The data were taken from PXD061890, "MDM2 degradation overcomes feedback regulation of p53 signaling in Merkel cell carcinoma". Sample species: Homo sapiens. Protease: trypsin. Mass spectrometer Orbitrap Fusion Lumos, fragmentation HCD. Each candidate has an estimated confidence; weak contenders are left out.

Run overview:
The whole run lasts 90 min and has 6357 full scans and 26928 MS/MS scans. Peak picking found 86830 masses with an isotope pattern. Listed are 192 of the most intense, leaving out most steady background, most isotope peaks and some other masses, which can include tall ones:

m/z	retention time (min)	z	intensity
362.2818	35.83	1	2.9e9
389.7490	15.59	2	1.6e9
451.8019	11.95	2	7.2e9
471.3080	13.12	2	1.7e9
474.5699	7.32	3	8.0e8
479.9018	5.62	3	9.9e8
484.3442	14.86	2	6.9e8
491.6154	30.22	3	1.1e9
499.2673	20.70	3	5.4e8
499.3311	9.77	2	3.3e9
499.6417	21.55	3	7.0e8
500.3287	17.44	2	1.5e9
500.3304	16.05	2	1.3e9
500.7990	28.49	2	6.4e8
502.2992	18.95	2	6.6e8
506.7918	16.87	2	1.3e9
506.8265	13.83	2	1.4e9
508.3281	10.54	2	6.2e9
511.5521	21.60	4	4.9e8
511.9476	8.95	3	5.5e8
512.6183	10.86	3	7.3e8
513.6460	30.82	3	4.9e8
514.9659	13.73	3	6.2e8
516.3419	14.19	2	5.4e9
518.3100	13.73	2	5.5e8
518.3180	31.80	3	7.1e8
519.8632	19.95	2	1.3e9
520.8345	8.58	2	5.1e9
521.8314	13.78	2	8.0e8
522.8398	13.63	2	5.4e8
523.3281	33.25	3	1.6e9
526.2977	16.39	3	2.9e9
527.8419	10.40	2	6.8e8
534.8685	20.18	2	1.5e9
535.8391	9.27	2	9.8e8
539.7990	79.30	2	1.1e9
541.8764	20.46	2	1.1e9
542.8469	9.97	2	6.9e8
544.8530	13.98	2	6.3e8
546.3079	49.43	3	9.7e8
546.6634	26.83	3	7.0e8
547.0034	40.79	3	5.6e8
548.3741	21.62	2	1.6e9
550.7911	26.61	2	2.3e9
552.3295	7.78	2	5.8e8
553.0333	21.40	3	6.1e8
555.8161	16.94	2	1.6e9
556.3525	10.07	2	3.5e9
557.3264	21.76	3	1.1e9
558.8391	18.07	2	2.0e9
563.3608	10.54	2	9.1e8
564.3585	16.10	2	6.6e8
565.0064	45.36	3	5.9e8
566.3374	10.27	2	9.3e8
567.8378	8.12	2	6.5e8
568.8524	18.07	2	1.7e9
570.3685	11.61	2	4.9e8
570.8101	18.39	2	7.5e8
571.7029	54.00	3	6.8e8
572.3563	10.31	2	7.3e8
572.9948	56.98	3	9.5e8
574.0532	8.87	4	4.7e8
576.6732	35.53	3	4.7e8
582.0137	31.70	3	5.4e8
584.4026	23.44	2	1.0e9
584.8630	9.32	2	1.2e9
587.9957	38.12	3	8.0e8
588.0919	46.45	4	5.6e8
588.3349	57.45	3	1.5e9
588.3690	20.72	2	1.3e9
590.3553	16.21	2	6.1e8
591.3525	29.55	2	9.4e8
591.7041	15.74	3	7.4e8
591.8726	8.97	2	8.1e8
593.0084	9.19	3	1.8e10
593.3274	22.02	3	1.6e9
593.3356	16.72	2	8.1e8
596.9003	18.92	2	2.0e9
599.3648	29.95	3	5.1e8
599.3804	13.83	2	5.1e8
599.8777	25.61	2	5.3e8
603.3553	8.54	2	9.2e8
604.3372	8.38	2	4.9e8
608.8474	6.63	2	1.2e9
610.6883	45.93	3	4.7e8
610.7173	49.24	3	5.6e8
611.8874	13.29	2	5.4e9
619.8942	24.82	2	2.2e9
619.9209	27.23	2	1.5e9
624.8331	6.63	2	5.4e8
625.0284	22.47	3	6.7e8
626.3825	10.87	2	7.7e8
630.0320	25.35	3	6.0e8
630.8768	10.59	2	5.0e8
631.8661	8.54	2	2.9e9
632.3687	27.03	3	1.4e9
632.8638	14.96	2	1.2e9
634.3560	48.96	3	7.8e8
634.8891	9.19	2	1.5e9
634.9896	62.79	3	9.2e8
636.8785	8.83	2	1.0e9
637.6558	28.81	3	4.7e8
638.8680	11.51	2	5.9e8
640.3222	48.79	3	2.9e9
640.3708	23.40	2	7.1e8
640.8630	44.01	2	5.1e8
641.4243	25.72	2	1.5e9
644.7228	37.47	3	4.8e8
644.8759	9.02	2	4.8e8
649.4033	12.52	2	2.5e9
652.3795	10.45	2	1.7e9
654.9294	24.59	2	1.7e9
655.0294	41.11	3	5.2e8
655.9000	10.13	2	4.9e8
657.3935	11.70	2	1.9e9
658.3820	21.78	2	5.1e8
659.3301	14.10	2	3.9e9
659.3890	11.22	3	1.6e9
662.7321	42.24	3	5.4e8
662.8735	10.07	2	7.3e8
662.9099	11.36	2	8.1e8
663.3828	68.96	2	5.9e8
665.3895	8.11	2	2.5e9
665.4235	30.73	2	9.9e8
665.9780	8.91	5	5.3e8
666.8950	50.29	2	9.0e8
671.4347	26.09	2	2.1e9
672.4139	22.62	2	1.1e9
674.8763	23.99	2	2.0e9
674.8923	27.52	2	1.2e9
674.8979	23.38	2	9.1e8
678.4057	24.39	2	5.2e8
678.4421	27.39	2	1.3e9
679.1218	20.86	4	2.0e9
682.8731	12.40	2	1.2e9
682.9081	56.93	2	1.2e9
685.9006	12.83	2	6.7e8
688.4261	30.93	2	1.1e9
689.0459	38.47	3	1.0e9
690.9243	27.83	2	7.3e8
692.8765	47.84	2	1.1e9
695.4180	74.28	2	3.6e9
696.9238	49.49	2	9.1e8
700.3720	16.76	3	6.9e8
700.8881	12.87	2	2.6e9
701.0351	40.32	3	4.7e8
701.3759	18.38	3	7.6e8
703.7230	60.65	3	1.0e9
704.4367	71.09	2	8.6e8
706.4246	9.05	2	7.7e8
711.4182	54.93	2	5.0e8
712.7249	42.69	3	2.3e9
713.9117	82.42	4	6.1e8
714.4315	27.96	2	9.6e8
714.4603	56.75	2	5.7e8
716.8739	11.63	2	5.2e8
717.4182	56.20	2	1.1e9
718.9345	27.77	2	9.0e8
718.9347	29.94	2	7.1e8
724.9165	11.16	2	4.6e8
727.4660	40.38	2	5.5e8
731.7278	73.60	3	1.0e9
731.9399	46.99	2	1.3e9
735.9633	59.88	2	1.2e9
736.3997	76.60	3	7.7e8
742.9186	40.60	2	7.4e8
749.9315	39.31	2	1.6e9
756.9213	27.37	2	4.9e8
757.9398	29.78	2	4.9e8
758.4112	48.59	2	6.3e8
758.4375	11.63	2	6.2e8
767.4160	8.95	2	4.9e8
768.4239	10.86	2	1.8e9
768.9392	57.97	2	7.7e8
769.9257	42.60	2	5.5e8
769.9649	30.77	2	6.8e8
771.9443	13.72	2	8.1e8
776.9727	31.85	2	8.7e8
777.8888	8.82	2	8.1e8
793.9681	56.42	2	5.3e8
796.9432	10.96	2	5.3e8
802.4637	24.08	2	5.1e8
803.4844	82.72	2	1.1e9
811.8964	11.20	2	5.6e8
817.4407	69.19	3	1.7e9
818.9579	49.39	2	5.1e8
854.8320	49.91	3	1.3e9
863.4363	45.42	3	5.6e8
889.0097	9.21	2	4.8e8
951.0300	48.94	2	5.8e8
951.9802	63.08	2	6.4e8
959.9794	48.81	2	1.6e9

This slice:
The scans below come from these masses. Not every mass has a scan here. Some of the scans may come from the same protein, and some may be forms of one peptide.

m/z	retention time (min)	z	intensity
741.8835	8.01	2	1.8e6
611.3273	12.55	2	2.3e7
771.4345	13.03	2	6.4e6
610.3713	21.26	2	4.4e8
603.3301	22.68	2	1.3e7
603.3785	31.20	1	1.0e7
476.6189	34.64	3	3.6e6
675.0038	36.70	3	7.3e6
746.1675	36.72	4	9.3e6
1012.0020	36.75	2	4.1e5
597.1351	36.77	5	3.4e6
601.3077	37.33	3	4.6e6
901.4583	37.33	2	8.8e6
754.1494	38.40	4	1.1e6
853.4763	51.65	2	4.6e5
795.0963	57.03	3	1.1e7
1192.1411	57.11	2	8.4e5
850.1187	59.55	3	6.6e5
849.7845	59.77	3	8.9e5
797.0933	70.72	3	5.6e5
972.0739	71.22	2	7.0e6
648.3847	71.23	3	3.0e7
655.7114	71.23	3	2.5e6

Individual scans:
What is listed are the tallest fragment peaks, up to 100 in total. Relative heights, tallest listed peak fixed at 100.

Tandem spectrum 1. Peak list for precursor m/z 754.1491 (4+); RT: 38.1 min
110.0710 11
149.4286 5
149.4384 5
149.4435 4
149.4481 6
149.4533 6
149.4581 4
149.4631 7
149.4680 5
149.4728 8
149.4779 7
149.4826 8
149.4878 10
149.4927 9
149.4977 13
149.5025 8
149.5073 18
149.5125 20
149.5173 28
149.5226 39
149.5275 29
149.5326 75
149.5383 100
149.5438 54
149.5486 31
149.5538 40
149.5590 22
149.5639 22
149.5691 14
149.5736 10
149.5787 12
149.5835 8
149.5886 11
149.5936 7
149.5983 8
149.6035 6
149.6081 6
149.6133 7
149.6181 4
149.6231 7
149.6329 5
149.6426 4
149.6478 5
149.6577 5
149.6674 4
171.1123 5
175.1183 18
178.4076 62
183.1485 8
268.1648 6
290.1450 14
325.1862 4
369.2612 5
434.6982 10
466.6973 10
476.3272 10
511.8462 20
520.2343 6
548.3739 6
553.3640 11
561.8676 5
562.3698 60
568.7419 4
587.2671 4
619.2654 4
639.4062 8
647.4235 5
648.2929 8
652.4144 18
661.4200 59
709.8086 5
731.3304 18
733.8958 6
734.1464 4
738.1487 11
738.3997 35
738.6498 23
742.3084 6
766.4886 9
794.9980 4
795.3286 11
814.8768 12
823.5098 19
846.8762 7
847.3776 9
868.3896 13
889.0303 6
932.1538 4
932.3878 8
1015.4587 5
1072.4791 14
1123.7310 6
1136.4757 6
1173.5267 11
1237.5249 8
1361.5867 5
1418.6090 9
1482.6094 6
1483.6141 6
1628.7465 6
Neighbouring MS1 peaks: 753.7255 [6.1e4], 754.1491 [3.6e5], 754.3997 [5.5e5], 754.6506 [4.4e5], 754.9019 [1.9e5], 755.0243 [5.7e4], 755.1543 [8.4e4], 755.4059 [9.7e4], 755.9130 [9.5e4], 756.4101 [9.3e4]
Annotation: 110.0710 (immonium H) | 175.1183 (y1) | 268.1648 (int(PLG)) | 290.1450 (y2) | 325.1862 (int(PLGG)) | 369.2612 (b1 2+) | 434.6982 (y7-CH4SO 2+) | 466.6973 (y7 2+) | 476.3272 (b3 2+) | 511.8462 (b4 2+) | 520.2343 (y4) | 553.3640 (b5-H2O 2+) | 562.3698 (b5 2+) | 568.7419 (y9 2+) | 587.2671 (y10-CH4SO 2+) | 619.2654 (y10 2+) | 648.2929 (y5) | 652.4144 (b7-H2O 2+) | 661.4200 (b7 2+) | 731.3304 (y6-CH4SO) | 738.1487 (parent-CH4SO 4+) | 738.3997 (parent-CH4SO 4+ M+1) | 738.6498 (parent-CH4SO 4+ M+2) | 766.4886 (b9 2+) | 794.9980 (b10 2+) | 795.3286 (y6) | 814.8768 (y15-CH4SO 2+) | 823.5098 (b11 2+) | 846.8762 (y15 2+) | 847.3776 (y15 2+ M+1) | 868.3896 (y7-CH4SO) | 889.0303 (b12 2+) | 932.3878 (y7) | 1015.4587 (y8-CH4SO) | 1072.4791 (y9-CH4SO) | 1123.7310 (b5) | 1136.4757 (y9) | 1173.5267 (y10-CH4SO) | 1237.5249 (y10) | 1361.5867 (y12-CH4SO) | 1418.6090 (y13-CH4SO) | 1482.6094 (y13) | 1483.6141 (y13 M+1) | 1628.7465 (y15-CH4SO)
Sequences that fit:
* [TMTpro]-K[TMTpro]LTATPTPLGGMTGFHM[Oxidation]QTEDR - 99%
Source protein: Splicing factor 3B subunit 1 (SF3B1, O75533)

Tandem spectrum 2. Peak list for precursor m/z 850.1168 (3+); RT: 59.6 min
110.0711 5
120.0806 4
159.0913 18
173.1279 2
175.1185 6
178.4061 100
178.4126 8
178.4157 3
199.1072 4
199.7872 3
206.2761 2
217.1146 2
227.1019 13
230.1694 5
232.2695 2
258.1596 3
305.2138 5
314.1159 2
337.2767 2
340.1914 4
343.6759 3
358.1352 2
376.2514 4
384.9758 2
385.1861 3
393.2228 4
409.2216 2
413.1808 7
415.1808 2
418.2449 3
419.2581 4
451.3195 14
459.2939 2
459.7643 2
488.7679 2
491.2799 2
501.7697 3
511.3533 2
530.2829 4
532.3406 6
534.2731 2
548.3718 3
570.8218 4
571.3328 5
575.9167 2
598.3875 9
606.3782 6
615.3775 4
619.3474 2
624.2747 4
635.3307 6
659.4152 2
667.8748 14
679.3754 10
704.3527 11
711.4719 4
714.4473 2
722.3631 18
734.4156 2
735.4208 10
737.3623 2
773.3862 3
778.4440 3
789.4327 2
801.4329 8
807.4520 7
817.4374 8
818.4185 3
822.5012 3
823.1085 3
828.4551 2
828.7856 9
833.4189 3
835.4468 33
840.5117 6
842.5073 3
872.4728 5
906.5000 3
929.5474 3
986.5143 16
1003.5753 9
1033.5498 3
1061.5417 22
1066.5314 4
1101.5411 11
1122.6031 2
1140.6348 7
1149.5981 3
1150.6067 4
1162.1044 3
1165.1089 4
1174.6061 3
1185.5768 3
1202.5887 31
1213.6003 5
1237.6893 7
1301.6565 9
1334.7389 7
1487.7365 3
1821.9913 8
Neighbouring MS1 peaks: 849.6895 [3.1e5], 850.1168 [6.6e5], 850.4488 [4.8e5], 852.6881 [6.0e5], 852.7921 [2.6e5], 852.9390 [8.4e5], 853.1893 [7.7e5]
Annotation: 110.0711 (immonium H) | 120.0806 (immonium F) | 305.2138 (cleaved tag) | 419.2581 (b1) | 451.3195 (y1) | 532.3406 (b2) | 570.8218 (y6 2+) | 598.3875 (y2) | 615.3775 (b3-CH4SO) | 619.3474 (y7 2+) | 667.8748 (y8 2+) | 679.3754 (b3) | 711.4719 (y3) | 714.4473 (b4-CH4SO) | 778.4440 (b4) | 822.5012 (y4-H2O) | 828.4551 (parent-CH4SO 3+) | 828.7856 (parent-CH4SO 3+ M+1) | 840.5117 (y4) | 842.5073 (b5-CH4SO) | 906.5000 (b5) | 1003.5753 (y5) | 1066.5314 (b6) | 1140.6348 (y6) | 1149.5981 (b7-CH4SO) | 1150.6067 (b7-CH4SO M+1) | 1213.6003 (b7) | 1237.6893 (y7) | 1334.7389 (y8)
Sequences that fit:
* [TMTpro]-NLM[Oxidation]VQC[Carbamidomethyl]FPPHYEIFK[TMTpro] picked at isotope +1 - 99%
Source protein: Exocyst complex component 3 (EXOC3, O60645)

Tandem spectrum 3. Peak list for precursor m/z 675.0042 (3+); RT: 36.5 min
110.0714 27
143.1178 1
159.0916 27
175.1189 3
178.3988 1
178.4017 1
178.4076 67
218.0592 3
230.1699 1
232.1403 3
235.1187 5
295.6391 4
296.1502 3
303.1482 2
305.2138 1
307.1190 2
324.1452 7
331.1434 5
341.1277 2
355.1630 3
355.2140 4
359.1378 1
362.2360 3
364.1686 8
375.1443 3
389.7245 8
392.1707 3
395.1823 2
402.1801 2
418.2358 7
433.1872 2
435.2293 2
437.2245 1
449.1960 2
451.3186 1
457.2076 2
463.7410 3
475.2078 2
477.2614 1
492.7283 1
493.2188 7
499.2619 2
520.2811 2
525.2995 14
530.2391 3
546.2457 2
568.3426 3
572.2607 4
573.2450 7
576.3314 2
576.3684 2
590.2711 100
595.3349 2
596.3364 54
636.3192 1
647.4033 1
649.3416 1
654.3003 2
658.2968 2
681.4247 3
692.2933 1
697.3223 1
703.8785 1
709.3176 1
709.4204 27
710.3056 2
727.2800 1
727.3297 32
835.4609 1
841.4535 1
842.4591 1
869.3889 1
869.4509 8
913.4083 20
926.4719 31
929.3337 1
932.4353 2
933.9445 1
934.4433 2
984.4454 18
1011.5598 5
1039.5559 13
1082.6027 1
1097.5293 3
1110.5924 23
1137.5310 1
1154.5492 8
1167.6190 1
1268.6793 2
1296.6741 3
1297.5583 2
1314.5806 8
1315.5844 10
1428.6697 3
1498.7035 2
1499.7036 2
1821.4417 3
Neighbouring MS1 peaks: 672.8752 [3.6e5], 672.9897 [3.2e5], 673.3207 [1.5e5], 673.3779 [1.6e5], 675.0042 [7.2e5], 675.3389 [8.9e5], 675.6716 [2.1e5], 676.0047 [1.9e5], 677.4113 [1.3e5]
Annotation: 110.0714 (immonium H) | 159.0916 (immonium W) | 175.1189 (y1) | 218.0592 (int(C[Carbamidomethyl]G)) | 232.1403 (y2) | 235.1187 (int(HP)) | 295.6391 (y5 2+) | 296.1502 (int(WH-CO)) | 305.2138 (cleaved tag) | 324.1452 (int(WH)) | 331.1434 (int(IC[Carbamidomethyl]G)) | 341.1277 (int(PTC[Carbamidomethyl]-H2O)) | 355.1630 (y6-H2O 2+) | 359.1378 (int(PTC[Carbamidomethyl])) | 362.2360 (b1) | 364.1686 (y6 2+) | 375.1443 (y3-NH3) | 392.1707 (y3) | 395.1823 (int(AWH)) | 402.1801 (int(AIC[Carbamidomethyl]G)) | 457.2076 (y7 2+) | 475.2078 (y4-H2O) | 492.7283 (y8 2+) | 493.2188 (y4) | 525.2995 (b2) | 568.3426 (a3) | 572.2607 (y5-H2O) | 573.2450 (y5-NH3) | 590.2711 (y5) | 596.3364 (b3) | 681.4247 (a4) | 709.3176 (y6-H2O) | 709.4204 (b4) | 710.3056 (y6-NH3) | 727.3297 (y6) | 841.4535 (a5) | 869.4509 (b5) | 913.4083 (y7) | 926.4719 (b6) | 984.4454 (y8) | 1011.5598 (a7) | 1039.5559 (b7) | 1082.6027 (a8) | 1097.5293 (y9) | 1110.5924 (b8) | 1137.5310 (y10-NH3) | 1154.5492 (y10) | 1268.6793 (a9) | 1296.6741 (b9) | 1297.5583 (y11-NH3) | 1314.5806 (y11) | 1315.5844 (y11 M+1) | 1498.7035 (y13) | 1499.7036 (y13 M+1)
Sequences that fit:
* [TMTpro]-GYAIC[Carbamidomethyl]GLAWHPTC[Carbamidomethyl]GR - 99%
Source protein: WD repeat and HMG-box DNA-binding protein 1 (WDHD1, O75717)

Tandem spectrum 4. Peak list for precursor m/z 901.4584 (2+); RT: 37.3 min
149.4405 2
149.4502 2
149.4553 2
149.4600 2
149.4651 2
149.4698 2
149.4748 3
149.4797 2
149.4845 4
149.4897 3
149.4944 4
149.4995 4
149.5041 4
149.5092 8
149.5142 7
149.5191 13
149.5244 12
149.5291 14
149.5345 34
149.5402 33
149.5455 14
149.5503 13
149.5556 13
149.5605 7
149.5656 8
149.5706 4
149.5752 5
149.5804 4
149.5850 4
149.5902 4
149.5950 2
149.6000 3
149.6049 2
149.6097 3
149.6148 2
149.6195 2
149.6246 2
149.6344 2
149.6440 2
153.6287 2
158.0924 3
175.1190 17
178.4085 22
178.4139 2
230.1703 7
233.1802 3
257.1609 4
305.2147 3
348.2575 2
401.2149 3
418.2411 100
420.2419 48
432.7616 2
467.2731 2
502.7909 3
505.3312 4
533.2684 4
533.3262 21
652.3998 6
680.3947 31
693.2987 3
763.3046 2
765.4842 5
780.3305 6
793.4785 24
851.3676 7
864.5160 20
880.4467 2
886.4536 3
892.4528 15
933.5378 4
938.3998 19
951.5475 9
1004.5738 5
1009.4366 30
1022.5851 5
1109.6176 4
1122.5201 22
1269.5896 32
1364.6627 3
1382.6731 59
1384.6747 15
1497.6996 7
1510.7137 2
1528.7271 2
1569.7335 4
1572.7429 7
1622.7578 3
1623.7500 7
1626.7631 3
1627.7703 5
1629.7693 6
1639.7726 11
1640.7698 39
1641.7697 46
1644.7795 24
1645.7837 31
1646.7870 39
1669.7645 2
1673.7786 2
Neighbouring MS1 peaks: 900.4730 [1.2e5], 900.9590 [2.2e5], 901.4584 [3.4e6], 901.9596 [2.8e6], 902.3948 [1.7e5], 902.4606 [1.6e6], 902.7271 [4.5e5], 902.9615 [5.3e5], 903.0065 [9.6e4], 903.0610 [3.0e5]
Annotation: 158.0924 (y1-NH3) | 175.1190 (y1) | 257.1609 (y2-NH3) | 305.2147 (cleaved tag) | 401.2149 (y4-NH3) | 418.2411 (y4) | 420.2419 (b1) | 505.3312 (a2) | 533.2684 (y5) | 533.3262 (b2) | 652.3998 (a3) | 680.3947 (b3) | 693.2987 (y6) | 763.3046 (y7-NH3) | 765.4842 (a4) | 780.3305 (y7) | 793.4785 (b4) | 851.3676 (y8) | 864.5160 (b5) | 892.4528 (parent-H2O 2+) | 933.5378 (b6-H2O) | 938.3998 (y9) | 951.5475 (b6) | 1004.5738 (b7-H2O) | 1009.4366 (y10) | 1022.5851 (b7) | 1109.6176 (b8) | 1122.5201 (y11) | 1269.5896 (y12) | 1364.6627 (y13-H2O) | 1382.6731 (y13) | 1384.6747 (b10) | 1510.7137 (b12-H2O) | 1528.7271 (b12)
Sequences that fit:
* [TMTpro]-DIFLASASC[Carbamidomethyl]DGSVR - 99%
Source protein: WD repeat and HMG-box DNA-binding protein 1 (WDHD1, O75717)

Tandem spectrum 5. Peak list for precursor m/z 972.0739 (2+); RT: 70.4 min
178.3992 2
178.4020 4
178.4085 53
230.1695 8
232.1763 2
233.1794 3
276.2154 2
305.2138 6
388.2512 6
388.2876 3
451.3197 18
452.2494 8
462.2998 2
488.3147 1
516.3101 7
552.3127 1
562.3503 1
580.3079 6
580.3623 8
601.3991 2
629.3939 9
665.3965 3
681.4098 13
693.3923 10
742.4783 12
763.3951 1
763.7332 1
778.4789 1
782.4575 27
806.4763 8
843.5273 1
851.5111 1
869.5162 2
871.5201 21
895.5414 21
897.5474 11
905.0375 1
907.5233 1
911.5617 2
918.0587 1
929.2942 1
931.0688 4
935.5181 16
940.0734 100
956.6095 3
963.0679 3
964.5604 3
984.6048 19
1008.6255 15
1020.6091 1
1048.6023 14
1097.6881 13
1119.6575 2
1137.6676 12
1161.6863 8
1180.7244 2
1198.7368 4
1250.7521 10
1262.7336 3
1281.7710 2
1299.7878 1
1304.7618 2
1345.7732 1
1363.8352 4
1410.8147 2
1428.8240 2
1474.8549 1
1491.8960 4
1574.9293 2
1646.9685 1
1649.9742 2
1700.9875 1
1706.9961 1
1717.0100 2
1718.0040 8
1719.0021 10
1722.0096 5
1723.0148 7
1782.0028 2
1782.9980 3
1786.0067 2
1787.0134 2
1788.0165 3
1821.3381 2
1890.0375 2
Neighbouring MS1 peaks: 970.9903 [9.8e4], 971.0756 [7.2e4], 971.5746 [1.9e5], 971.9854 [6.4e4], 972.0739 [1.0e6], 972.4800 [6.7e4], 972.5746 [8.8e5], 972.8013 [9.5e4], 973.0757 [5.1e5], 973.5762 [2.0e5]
Annotation: 305.2138 (cleaved tag) | 451.3197 (y1) | 452.2494 (b1) | 516.3101 (b2-CH4SO) | 552.3127 (a2) | 562.3503 (y2-H2O) | 580.3079 (b2) | 580.3623 (y2) | 629.3939 (b3-CH4SO) | 665.3965 (a3) | 681.4098 (y3) | 693.3923 (b3) | 742.4783 (b4-CH4SO) | 778.4789 (a4) | 782.4575 (y4) | 806.4763 (b4) | 871.5201 (b5-CH4SO) | 895.5414 (y5) | 907.5233 (a5) | 935.5181 (b5) | 940.0734 (parent-CH4SO 2+) | 963.0679 (parent-H2O 2+) | 984.6048 (b6-CH4SO) | 1008.6255 (y6) | 1020.6091 (a6) | 1048.6023 (b6) | 1097.6881 (b7-CH4SO) | 1119.6575 (y7-H2O) | 1137.6676 (y7) | 1161.6863 (b7) | 1198.7368 (b8-CH4SO) | 1250.7521 (y8) | 1262.7336 (b8) | 1299.7878 (b9-CH4SO) | 1345.7732 (b9-H2O) | 1363.8352 (y9) | 1428.8240 (b10-CH4SO) | 1474.8549 (y10-NH3) | 1491.8960 (y10)
Sequences that fit:
* [TMTpro]-M[Oxidation]QLLEIITTEK[TMTpro] - 99%
Source protein: Trifunctional enzyme subunit alpha, mitochondrial (HADHA, P40939)

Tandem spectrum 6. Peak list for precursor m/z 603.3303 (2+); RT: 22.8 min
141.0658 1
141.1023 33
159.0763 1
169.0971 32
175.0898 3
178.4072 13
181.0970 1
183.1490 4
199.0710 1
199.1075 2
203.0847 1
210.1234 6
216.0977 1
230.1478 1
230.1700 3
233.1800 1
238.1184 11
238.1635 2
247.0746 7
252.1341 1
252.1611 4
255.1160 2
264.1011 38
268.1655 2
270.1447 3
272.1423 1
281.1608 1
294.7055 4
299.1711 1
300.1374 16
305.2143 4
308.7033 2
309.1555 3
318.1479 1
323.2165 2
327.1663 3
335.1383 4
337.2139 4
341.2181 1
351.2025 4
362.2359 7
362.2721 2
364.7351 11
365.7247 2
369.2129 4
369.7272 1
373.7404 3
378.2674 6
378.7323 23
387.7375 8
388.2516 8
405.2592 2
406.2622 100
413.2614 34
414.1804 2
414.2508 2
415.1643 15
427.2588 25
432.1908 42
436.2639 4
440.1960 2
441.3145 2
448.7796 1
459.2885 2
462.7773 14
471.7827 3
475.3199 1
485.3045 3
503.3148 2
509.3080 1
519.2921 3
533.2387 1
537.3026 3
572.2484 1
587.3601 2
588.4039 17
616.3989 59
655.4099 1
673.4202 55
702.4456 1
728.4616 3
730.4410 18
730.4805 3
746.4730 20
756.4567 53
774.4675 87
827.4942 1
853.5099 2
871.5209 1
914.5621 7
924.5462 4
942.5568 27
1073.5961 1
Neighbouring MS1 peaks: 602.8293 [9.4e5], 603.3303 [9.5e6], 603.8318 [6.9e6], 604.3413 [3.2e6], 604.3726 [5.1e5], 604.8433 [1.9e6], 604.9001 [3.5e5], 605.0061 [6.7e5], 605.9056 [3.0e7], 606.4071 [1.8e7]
Annotation: 141.0658 (int(GT-H2O)) | 141.1023 (int(PA-CO)) | 159.0763 (int(GT)) | 169.0971 (int(PA)) | 175.0898 (int(AM-CO)) | 181.0970 (int(TP-H2O)) | 199.1075 (int(TP)) | 203.0847 (int(AM)) | 247.0746 (y2-NH3) | 252.1341 (int(TPA-H2O)) | 264.1011 (y2) | 268.1655 (int(PIG)) | 270.1447 (int(TPA)) | 300.1374 (int(PAM)) | 305.2143 (cleaved tag) | 327.1663 (int(GTPA)) | 335.1383 (y3) | 369.2129 (int(PIGT)) | 378.2674 (a1) | 406.2622 (b1) | 414.1804 (y4-H2O) | 415.1643 (y4-NH3) | 432.1908 (y4) | 475.3199 (a2) | 485.3045 (b2-H2O) | 503.3148 (b2) | 533.2387 (y5) | 537.3026 (int(PIGTPA)) | 572.2484 (y6-H2O) | 588.4039 (a3) | 616.3989 (b3) | 655.4099 (b4-H2O) | 673.4202 (b4) | 746.4730 (a5) | 756.4567 (b5-H2O) | 774.4675 (b5) | 853.5099 (b6-H2O) | 871.5209 (b6) | 914.5621 (a7) | 924.5462 (b7-H2O) | 942.5568 (b7) | 1073.5961 (b8)
Sequences that fit:
* [TMTpro]-TPIGTPAMN - 99%
Source protein: Splicing factor 3B subunit 1 (SF3B1, O75533)

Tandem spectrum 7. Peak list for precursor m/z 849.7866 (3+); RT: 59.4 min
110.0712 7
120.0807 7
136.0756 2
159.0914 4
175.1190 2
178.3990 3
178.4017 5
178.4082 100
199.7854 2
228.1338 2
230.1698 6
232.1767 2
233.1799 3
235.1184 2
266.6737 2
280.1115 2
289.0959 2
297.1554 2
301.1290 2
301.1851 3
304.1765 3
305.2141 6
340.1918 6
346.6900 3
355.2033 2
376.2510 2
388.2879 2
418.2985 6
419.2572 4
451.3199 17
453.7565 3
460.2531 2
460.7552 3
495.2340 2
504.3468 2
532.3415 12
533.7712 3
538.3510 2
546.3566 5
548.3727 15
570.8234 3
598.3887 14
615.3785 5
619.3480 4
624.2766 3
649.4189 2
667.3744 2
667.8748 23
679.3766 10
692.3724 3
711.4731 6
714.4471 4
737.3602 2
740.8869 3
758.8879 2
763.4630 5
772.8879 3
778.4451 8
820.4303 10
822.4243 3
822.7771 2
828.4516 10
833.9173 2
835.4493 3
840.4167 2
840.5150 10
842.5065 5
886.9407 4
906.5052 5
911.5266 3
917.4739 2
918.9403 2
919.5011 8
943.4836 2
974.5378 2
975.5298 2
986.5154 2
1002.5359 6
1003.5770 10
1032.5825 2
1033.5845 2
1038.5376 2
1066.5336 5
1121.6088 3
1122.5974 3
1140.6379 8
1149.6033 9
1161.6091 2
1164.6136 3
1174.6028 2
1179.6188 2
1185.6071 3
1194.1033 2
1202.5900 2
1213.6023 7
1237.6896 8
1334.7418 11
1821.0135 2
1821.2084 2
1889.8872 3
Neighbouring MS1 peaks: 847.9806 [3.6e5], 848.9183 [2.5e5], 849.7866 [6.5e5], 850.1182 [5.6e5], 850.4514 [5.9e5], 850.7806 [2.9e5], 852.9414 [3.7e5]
Annotation: 110.0712 (immonium H) | 120.0807 (immonium F) | 136.0756 (immonium Y) | 305.2141 (cleaved tag) | 419.2572 (b1) | 451.3199 (y1) | 495.2340 (int(PPHY)) | 504.3468 (a2) | 532.3415 (b2) | 570.8234 (y6 2+) | 598.3887 (y2) | 615.3785 (b3-CH4SO) | 619.3480 (y7 2+) | 624.2766 (int(PPHYE)) | 667.8748 (y8 2+) | 679.3766 (b3) | 711.4731 (y3) | 714.4471 (b4-CH4SO) | 737.3602 (int(PPHYEI)) | 772.8879 (b10 2+) | 778.4451 (b4) | 828.4516 (parent-CH4SO 3+) | 840.5150 (y4) | 842.5065 (b5-CH4SO) | 906.5052 (b5) | 918.9403 (b12 2+) | 1002.5359 (b6-CH4SO) | 1003.5770 (y5) | 1038.5376 (a6) | 1066.5336 (b6) | 1140.6379 (y6) | 1149.6033 (b7-CH4SO) | 1185.6071 (a7) | 1213.6023 (b7) | 1237.6896 (y7) | 1334.7418 (y8)
Sequences that fit:
* [TMTpro]-NLM[Oxidation]VQC[Carbamidomethyl]FPPHYEIFK[TMTpro] - 99%
Source protein: Exocyst complex component 3 (EXOC3, O60645)

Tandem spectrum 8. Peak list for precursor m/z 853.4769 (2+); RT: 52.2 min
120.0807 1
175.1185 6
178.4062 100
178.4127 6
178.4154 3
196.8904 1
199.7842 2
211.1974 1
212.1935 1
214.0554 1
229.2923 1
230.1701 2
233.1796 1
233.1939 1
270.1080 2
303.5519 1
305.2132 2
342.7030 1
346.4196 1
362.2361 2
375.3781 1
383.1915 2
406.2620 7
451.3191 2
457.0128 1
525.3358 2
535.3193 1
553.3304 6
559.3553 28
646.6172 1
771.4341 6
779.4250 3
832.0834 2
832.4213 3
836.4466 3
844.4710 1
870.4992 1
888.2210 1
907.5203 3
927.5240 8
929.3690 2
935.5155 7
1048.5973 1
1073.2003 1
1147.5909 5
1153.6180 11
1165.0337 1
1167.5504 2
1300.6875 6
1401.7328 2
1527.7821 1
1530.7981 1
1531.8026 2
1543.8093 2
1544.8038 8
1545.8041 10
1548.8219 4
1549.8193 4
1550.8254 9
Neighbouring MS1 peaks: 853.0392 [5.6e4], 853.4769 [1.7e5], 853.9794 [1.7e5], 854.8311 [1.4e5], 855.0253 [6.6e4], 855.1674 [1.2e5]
Annotation: 120.0807 (immonium F) | 175.1185 (y1) | 270.1080 (int(PDG)) | 305.2132 (cleaved tag) | 383.1915 (int(PEGV)) | 406.2620 (b1) | 525.3358 (a2) | 535.3193 (b2-H2O) | 553.3304 (b2) | 559.3553 (y5) | 771.4341 (y7) | 779.4250 (b4) | 836.4466 (b5) | 844.4710 (parent-H2O 2+) | 870.4992 (y8) | 907.5203 (a6) | 927.5240 (y9) | 935.5155 (b6) | 1147.5909 (b8) | 1153.6180 (y11) | 1300.6875 (y12)
Sequences that fit:
* [TMTpro]-TFPEGVPDGILTR - 99%
Source protein: WD repeat and HMG-box DNA-binding protein 1 (WDHD1, O75717)

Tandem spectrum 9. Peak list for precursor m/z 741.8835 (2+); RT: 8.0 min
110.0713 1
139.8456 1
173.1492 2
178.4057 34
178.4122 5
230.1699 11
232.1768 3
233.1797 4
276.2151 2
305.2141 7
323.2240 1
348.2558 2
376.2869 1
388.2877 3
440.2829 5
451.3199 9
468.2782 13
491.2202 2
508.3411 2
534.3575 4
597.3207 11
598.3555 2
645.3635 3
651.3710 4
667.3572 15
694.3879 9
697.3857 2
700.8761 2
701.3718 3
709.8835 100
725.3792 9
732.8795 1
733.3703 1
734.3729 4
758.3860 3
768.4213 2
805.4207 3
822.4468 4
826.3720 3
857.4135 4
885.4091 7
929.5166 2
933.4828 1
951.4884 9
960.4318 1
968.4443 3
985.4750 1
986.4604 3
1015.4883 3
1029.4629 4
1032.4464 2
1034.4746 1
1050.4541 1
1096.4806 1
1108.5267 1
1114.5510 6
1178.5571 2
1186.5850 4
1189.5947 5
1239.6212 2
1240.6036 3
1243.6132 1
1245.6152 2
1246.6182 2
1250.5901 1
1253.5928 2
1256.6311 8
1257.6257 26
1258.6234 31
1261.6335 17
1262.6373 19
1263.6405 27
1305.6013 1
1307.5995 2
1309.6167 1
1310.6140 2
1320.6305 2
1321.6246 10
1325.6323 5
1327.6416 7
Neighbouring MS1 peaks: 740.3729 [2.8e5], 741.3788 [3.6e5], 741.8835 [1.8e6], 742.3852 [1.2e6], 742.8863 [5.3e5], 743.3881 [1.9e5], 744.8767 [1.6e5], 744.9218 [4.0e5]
Annotation: none
Sequences that fit: unassigned

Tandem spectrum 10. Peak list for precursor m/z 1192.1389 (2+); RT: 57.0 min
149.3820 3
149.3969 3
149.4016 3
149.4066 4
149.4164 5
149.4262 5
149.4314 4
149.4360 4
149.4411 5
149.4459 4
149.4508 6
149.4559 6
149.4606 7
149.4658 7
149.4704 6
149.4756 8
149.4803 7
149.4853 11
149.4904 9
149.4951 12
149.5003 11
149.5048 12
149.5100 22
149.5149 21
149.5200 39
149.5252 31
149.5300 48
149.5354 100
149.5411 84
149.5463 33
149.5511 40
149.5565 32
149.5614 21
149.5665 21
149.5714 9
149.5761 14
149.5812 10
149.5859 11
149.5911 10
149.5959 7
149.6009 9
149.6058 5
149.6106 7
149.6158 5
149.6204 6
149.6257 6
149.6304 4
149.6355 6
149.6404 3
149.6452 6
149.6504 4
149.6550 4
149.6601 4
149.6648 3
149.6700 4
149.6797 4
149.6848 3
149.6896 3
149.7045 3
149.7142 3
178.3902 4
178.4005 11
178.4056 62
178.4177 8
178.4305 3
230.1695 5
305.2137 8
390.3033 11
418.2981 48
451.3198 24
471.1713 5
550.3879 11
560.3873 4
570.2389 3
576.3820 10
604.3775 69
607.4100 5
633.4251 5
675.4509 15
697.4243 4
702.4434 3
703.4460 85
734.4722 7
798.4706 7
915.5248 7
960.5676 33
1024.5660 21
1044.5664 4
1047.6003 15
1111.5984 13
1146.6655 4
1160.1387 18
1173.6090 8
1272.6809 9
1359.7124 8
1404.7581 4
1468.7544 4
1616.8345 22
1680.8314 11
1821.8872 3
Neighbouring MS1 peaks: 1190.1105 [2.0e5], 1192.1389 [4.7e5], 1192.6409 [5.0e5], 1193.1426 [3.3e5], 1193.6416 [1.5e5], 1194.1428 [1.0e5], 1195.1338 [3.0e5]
Annotation: 305.2137 (cleaved tag) | 390.3033 (a1) | 418.2981 (b1) | 451.3198 (y1) | 471.1713 (int(PDEE)) | 550.3879 (y2) | 570.2389 (int(PDEEV)) | 576.3820 (a2) | 604.3775 (b2) | 633.4251 (y3-CH4SO) | 675.4509 (a3) | 697.4243 (y3) | 703.4460 (b3) | 734.4722 (y4-CH4SO) | 798.4706 (y4) | 915.5248 (b5) | 960.5676 (y6-CH4SO) | 1024.5660 (y6) | 1044.5664 (b6) | 1047.6003 (y7-CH4SO) | 1111.5984 (y7) | 1146.6655 (y8-CH4SO) | 1160.1387 (parent-CH4SO 2+) | 1173.6090 (b7) | 1272.6809 (b8) | 1359.7124 (b9) | 1404.7581 (y10-CH4SO) | 1468.7544 (y10) | 1616.8345 (y12-CH4SO) | 1680.8314 (y12)
Sequences that fit:
* [TMTpro]-LWVPDEEVSPETM[Oxidation]VK[TMTpro] - 99%
Source protein: Sister chromatid cohesion protein PDS5 homolog B (PDS5B, Q9NTI5)

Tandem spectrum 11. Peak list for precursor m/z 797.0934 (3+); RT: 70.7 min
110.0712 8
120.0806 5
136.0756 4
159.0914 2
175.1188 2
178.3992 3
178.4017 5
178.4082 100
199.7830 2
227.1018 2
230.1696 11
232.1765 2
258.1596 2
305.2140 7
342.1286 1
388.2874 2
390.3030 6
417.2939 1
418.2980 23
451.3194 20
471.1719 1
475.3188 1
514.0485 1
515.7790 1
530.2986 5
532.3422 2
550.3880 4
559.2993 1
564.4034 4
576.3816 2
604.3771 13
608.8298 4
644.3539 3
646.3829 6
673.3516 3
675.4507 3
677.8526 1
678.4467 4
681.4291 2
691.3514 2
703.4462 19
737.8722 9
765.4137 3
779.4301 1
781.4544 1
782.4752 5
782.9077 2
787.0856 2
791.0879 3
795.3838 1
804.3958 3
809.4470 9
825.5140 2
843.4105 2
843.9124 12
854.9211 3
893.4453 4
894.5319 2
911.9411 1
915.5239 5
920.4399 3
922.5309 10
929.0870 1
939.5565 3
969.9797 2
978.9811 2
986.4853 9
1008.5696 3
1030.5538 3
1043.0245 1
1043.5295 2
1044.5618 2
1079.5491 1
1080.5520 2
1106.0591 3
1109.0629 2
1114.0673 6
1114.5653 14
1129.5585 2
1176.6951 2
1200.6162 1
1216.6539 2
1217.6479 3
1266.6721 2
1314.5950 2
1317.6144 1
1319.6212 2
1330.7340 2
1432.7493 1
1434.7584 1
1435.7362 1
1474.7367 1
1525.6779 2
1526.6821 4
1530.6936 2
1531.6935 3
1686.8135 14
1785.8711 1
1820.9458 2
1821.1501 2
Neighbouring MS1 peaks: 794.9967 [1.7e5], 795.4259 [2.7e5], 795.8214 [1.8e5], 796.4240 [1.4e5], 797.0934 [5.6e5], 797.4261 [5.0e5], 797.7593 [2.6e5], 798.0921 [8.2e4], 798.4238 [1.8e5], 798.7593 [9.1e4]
Relative to scan 10, this peptide measures about 6.00 Da heavier. Recurring here: scan 10's b1, b2, b3, b5, b6, y1 and y2. Moved by the same mass: that scan's y6 to 1030.5538, y10 to 1474.7367, y12 to 1686.8135.
Annotation: 159.0914 (immonium W) | 305.2140 (cleaved tag) | 342.1286 (int(PDE)) | 390.3030 (a1) | 418.2980 (b1) | 451.3194 (y1) | 471.1719 (int(PDEE)) | 515.7790 (y6 2+) | 550.3880 (y2) | 559.2993 (y7 2+) | 576.3816 (a2) | 604.3771 (b2) | 608.8298 (y8 2+) | 673.3516 (y9 2+) | 675.4507 (a3) | 681.4291 (y3) | 703.4462 (b3) | 737.8722 (y10 2+) | 782.4752 (y4) | 791.0879 (parent-H2O 3+) | 795.3838 (y11 2+) | 843.9124 (y12 2+) | 893.4453 (y13 2+) | 915.5239 (b5) | 986.4853 (y14 2+) | 1030.5538 (y6) | 1044.5618 (b6) | 1216.6539 (y8) | 1217.6479 (y8 M+1) | 1474.7367 (y10) | 1686.8135 (y12) | 1785.8711 (y13)
Sequences that fit:
* [TMTpro]-LWVPDEEVSPETMVK[TMTpro] with a sodium ion in place of a proton (+21.982 Da); the site is not settled - 90%
Source protein: Sister chromatid cohesion protein PDS5 homolog B (PDS5B, Q9NTI5)

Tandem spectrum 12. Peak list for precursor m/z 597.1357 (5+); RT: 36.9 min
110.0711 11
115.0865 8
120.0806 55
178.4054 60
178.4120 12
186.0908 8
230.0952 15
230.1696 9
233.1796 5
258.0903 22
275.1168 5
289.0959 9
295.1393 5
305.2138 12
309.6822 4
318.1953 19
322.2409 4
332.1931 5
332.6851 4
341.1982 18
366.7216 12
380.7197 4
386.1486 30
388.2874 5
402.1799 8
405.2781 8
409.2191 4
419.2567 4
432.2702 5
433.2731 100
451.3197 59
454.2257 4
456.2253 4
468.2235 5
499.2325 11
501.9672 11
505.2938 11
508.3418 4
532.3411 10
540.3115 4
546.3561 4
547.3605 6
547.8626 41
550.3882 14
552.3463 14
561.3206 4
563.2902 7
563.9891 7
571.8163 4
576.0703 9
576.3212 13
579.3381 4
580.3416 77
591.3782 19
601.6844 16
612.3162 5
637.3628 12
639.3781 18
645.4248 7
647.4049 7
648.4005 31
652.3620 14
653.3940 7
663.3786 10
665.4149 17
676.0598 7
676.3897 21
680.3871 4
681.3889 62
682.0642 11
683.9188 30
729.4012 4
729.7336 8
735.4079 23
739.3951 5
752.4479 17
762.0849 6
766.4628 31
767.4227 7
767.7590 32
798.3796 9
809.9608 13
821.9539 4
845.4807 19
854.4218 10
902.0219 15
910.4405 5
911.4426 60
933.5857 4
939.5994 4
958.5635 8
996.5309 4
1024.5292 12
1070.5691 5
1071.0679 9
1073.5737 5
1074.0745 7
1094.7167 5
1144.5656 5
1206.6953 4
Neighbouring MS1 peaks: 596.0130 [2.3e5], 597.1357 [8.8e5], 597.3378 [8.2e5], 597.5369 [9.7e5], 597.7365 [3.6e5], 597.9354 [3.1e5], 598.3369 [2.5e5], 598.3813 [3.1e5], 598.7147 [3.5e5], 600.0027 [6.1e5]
Annotation: 110.0711 (immonium H) | 120.0806 (immonium F) | 230.0952 (int(PC[Carbamidomethyl]-CO)) | 258.0903 (int(PC[Carbamidomethyl])) | 289.0959 (int(C[Carbamidomethyl]Q)) | 305.2138 (cleaved tag) | 386.1486 (int(PC[Carbamidomethyl]Q)) | 402.1799 (int(C[Carbamidomethyl]QL)) | 405.2781 (a1) | 433.2731 (b1) | 451.3197 (y1) | 499.2325 (int(PC[Carbamidomethyl]QL)) | 501.9672 (y8 3+) | 540.3115 (y9 3+) | 547.8626 (y4 2+) | 552.3463 (a2) | 563.9891 (y10 3+) | 580.3416 (b2) | 591.3782 (y5 2+) | 601.6844 (y11 3+) | 612.3162 (int(PC[Carbamidomethyl]QLL)) | 639.3781 (y12 3+) | 648.4005 (y6 2+) | 653.3940 (a3) | 663.3786 (b3-H2O) | 681.3889 (b3) | 682.0642 (y13 3+) | 683.9188 (y7 2+) | 735.4079 (y14 3+) | 752.4479 (y8 2+) | 767.7590 (y15 3+) | 809.9608 (y9 2+) | 845.4807 (y10 2+) | 902.0219 (y11 2+) | 958.5635 (y12 2+) | 1094.7167 (y4)
Sequences that fit:
* [TMTpro]-QFTPC[Carbamidomethyl]QLLADHANSPNK[TMTpro]K[TMTpro] - 99%
Source protein: Trifunctional enzyme subunit alpha, mitochondrial (HADHA, P40939)

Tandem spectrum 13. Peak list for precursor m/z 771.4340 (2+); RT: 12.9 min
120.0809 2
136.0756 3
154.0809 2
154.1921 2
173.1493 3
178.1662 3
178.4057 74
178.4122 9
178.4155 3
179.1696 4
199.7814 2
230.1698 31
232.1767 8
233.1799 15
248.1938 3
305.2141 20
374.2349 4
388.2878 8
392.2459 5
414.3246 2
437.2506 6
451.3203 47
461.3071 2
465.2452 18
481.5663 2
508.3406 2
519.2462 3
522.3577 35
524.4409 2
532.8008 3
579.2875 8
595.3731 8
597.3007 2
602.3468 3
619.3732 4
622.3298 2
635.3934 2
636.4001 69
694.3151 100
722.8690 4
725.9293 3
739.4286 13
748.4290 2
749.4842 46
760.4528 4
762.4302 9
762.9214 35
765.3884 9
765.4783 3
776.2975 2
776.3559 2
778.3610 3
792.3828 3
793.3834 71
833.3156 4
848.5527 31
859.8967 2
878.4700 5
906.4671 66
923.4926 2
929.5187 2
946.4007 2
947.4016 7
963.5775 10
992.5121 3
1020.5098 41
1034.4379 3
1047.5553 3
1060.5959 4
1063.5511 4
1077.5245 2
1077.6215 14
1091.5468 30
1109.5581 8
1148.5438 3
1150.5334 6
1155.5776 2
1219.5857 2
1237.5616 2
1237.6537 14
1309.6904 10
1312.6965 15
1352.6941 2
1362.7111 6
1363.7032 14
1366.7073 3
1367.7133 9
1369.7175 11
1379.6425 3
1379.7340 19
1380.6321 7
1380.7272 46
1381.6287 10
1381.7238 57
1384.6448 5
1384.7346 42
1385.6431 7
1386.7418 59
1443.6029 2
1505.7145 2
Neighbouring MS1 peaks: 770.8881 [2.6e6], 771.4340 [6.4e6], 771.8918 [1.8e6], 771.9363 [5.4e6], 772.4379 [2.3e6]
Annotation: 305.2141 (cleaved tag) | 437.2506 (a1) | 451.3203 (y1) | 465.2452 (b1) | 522.3577 (y2) | 579.2875 (b2) | 619.3732 (y3-NH3) | 636.4001 (y3) | 694.3151 (b3) | 749.4842 (y4) | 762.4302 (parent-H2O 2+) | 762.9214 (parent-NH3 2+) | 765.3884 (a4) | 776.3559 (b4-NH3) | 793.3834 (b4) | 848.5527 (y5) | 878.4700 (a5) | 906.4671 (b5) | 963.5775 (y6) | 992.5121 (a6) | 1020.5098 (b6) | 1060.5959 (y7-NH3) | 1063.5511 (a7) | 1077.6215 (y7) | 1091.5468 (b7)
Sequences that fit:
* [TMTpro]-C[Carbamidomethyl]NDVINAK[TMTpro] - 99%
Source protein: WD repeat and HMG-box DNA-binding protein 1 (WDHD1, O75717)

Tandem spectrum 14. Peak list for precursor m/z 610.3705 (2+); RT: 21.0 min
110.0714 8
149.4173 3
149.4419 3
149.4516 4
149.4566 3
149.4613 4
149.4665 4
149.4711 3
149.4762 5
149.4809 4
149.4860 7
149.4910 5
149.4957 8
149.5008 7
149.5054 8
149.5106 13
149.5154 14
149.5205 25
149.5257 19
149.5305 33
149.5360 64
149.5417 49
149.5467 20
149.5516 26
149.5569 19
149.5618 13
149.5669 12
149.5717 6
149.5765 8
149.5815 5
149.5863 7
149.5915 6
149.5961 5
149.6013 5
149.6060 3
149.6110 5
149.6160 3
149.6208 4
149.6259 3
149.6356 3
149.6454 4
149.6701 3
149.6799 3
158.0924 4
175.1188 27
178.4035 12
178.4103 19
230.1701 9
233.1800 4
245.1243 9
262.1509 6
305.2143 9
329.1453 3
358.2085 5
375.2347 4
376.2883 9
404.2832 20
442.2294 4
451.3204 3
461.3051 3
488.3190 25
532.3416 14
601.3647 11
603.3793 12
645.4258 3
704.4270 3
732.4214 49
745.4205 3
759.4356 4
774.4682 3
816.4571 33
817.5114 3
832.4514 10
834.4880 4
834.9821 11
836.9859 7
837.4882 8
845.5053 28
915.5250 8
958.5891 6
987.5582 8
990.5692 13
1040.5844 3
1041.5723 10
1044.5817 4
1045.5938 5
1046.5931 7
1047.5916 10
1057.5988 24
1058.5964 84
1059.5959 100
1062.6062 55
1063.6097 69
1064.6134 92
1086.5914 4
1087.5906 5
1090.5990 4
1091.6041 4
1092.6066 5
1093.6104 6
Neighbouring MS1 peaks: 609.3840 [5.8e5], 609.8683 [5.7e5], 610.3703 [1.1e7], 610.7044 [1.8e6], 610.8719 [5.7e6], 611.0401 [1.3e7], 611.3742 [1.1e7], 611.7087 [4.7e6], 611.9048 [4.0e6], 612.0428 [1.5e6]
Annotation: 158.0924 (y1-NH3) | 175.1188 (y1) | 245.1243 (y2-NH3) | 262.1509 (y2) | 305.2143 (cleaved tag) | 358.2085 (y3-NH3) | 375.2347 (y3) | 376.2883 (a1) | 404.2832 (b1) | 461.3051 (b2) | 488.3190 (y4) | 532.3416 (b3) | 601.3647 (parent-H2O 2+) | 603.3793 (b4) | 704.4270 (a5) | 732.4214 (b5) | 759.4356 (y7) | 816.4571 (y8) | 817.5114 (a6) | 845.5053 (b6) | 958.5891 (b7)
Sequences that fit:
* [TMTpro]-VGAAEIISR - 99%
Source protein: Splicing factor 3B subunit 1 (SF3B1, O75533)

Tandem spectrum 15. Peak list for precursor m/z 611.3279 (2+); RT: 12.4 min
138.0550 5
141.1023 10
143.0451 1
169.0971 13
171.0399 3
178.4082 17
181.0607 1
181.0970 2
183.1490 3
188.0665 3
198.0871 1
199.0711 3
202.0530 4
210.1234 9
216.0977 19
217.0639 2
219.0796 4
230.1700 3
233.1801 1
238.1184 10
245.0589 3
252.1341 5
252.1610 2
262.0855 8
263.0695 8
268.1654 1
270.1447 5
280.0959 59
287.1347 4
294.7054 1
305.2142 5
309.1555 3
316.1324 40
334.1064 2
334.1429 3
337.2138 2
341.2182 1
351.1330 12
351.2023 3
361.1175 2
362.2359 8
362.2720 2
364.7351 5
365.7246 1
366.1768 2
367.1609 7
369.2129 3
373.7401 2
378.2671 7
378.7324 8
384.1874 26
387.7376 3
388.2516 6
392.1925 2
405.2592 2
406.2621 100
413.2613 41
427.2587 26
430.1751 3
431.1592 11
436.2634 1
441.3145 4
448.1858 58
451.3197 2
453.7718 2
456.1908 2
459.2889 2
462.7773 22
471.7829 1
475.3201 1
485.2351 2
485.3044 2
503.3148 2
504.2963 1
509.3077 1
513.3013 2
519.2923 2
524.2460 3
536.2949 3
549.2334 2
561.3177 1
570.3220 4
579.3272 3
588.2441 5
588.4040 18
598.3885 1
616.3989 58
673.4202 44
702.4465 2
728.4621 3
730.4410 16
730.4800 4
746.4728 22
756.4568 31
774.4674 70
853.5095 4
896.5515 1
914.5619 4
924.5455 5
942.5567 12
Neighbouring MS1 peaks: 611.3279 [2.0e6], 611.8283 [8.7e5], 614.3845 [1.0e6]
Compared with scan 6, this peptide measures about 16.00 Da heavier. Recurring here: that scan's b1, b2, b3, b4, b5 and b7. Shifted by that mass: scan 6's y2 to 280.0959, y3 to 351.1330, y4 to 448.1858, y5 to 549.2334.
Annotation: 141.1023 (int(PA-CO)) | 169.0971 (int(PA)) | 216.0977 (y2-CH4SO) | 219.0796 (int(AM[Oxidation])) | 252.1341 (int(TPA-H2O)) | 262.0855 (y2-H2O) | 263.0695 (y2-NH3) | 268.1654 (int(PIG)) | 270.1447 (int(TPA)) | 280.0959 (y2) | 287.1347 (y3-CH4SO) | 305.2142 (cleaved tag) | 316.1324 (int(PAM[Oxidation])) | 334.1064 (y3-NH3) | 351.1330 (y3) | 369.2129 (int(PIGT)) | 378.2671 (a1) | 384.1874 (y4-CH4SO) | 406.2621 (b1) | 430.1751 (y4-H2O) | 431.1592 (y4-NH3) | 448.1858 (y4) | 475.3201 (a2) | 485.2351 (y5-CH4SO) | 485.3044 (b2-H2O) | 503.3148 (b2) | 549.2334 (y5) | 579.3272 (parent-CH4SO 2+) | 588.2441 (y6-H2O) | 588.4040 (a3) | 598.3885 (b3-H2O) | 616.3989 (b3) | 673.4202 (b4) | 746.4728 (a5) | 756.4568 (b5-H2O) | 774.4674 (b5) | 853.5095 (b6-H2O) | 914.5619 (a7) | 924.5455 (b7-H2O) | 942.5567 (b7)
Sequences that fit:
* [TMTpro]-TPIGTPAM[Oxidation]N - 99%
Source protein: Splicing factor 3B subunit 1 (SF3B1, O75533)

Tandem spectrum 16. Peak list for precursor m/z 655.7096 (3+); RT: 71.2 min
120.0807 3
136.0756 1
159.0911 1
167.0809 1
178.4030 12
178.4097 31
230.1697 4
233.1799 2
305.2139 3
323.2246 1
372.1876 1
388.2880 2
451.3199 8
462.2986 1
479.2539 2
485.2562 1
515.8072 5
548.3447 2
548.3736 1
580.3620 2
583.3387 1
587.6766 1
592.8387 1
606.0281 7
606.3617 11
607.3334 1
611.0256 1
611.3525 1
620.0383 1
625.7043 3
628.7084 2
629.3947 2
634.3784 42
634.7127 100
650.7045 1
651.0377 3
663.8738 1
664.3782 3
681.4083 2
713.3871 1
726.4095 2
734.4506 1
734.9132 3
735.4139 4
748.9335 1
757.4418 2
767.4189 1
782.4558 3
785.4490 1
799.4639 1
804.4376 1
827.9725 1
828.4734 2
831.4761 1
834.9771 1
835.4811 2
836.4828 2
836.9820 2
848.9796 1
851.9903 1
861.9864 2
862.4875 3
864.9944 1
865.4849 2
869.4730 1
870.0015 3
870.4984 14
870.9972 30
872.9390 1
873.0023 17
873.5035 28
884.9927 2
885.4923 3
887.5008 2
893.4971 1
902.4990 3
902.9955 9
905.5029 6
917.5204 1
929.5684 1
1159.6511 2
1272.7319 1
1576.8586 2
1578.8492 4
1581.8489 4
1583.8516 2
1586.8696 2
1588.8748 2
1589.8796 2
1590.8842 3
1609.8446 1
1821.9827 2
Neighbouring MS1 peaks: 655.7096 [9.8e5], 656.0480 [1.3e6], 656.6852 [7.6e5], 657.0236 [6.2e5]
Annotation: none
Sequences that fit: unidentified

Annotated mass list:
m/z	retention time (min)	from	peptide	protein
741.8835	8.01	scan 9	unassigned	-
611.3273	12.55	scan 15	[TMTpro]-TPIGTPAM[Oxidation]N	SF3B1
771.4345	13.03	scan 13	[TMTpro]-C[Carbamidomethyl]NDVINAK[TMTpro]	WDHD1
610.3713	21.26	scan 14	[TMTpro]-VGAAEIISR	SF3B1
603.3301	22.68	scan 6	[TMTpro]-TPIGTPAMN	SF3B1
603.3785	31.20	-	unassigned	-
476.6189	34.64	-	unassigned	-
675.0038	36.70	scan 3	[TMTpro]-GYAIC[Carbamidomethyl]GLAWHPTC[Carbamidomethyl]GR	WDHD1
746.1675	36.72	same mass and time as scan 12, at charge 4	[TMTpro]-QFTPC[Carbamidomethyl]QLLADHANSPNK[TMTpro]K[TMTpro]	HADHA
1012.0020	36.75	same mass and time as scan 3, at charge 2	[TMTpro]-GYAIC[Carbamidomethyl]GLAWHPTC[Carbamidomethyl]GR	WDHD1
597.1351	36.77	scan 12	[TMTpro]-QFTPC[Carbamidomethyl]QLLADHANSPNK[TMTpro]K[TMTpro]	HADHA
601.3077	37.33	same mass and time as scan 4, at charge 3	[TMTpro]-DIFLASASC[Carbamidomethyl]DGSVR	WDHD1
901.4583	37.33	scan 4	[TMTpro]-DIFLASASC[Carbamidomethyl]DGSVR	WDHD1
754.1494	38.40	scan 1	[TMTpro]-K[TMTpro]LTATPTPLGGMTGFHM[Oxidation]QTEDR	SF3B1
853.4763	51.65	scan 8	[TMTpro]-TFPEGVPDGILTR	WDHD1
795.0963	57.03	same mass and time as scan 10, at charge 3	[TMTpro]-LWVPDEEVSPETM[Oxidation]VK[TMTpro]	PDS5B
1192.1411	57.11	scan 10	[TMTpro]-LWVPDEEVSPETM[Oxidation]VK[TMTpro]	PDS5B
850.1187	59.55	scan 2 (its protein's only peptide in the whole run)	[TMTpro]-NLM[Oxidation]VQC[Carbamidomethyl]FPPHYEIFK[TMTpro] picked at isotope +1	EXOC3 (rests on one peptide)
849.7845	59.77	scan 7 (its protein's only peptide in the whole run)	[TMTpro]-NLM[Oxidation]VQC[Carbamidomethyl]FPPHYEIFK[TMTpro]	EXOC3 (rests on one peptide)
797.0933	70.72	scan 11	[TMTpro]-LWVPDEEVSPETMVK[TMTpro], carrying a sodium ion in place of a proton (+21.982 Da) at an undetermined site	PDS5B
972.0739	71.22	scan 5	[TMTpro]-M[Oxidation]QLLEIITTEK[TMTpro]	HADHA
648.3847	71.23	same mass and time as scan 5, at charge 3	[TMTpro]-M[Oxidation]QLLEIITTEK[TMTpro]	HADHA
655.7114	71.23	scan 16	unassigned	-

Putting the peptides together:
- Scans 1, 6, 14 and 15: 3 peptides of Splicing factor 3B subunit 1 (SF3B1, O75533). These scans cover residues 358-366, 430-451 and 844-852 of its 1304 residues.
- Scans 3, 4, 8 and 13: 4 peptides of WD repeat and HMG-box DNA-binding protein 1 (WDHD1, O75717). These scans cover residues 80-92, 148-161, 180-187 and 273-287 of its 1129 residues.
- Scans 5 and 12: 2 peptides of Trifunctional enzyme subunit alpha, mitochondrial (HADHA, P40939). These scans cover residues 506-516 and 743-760 of its 763 residues.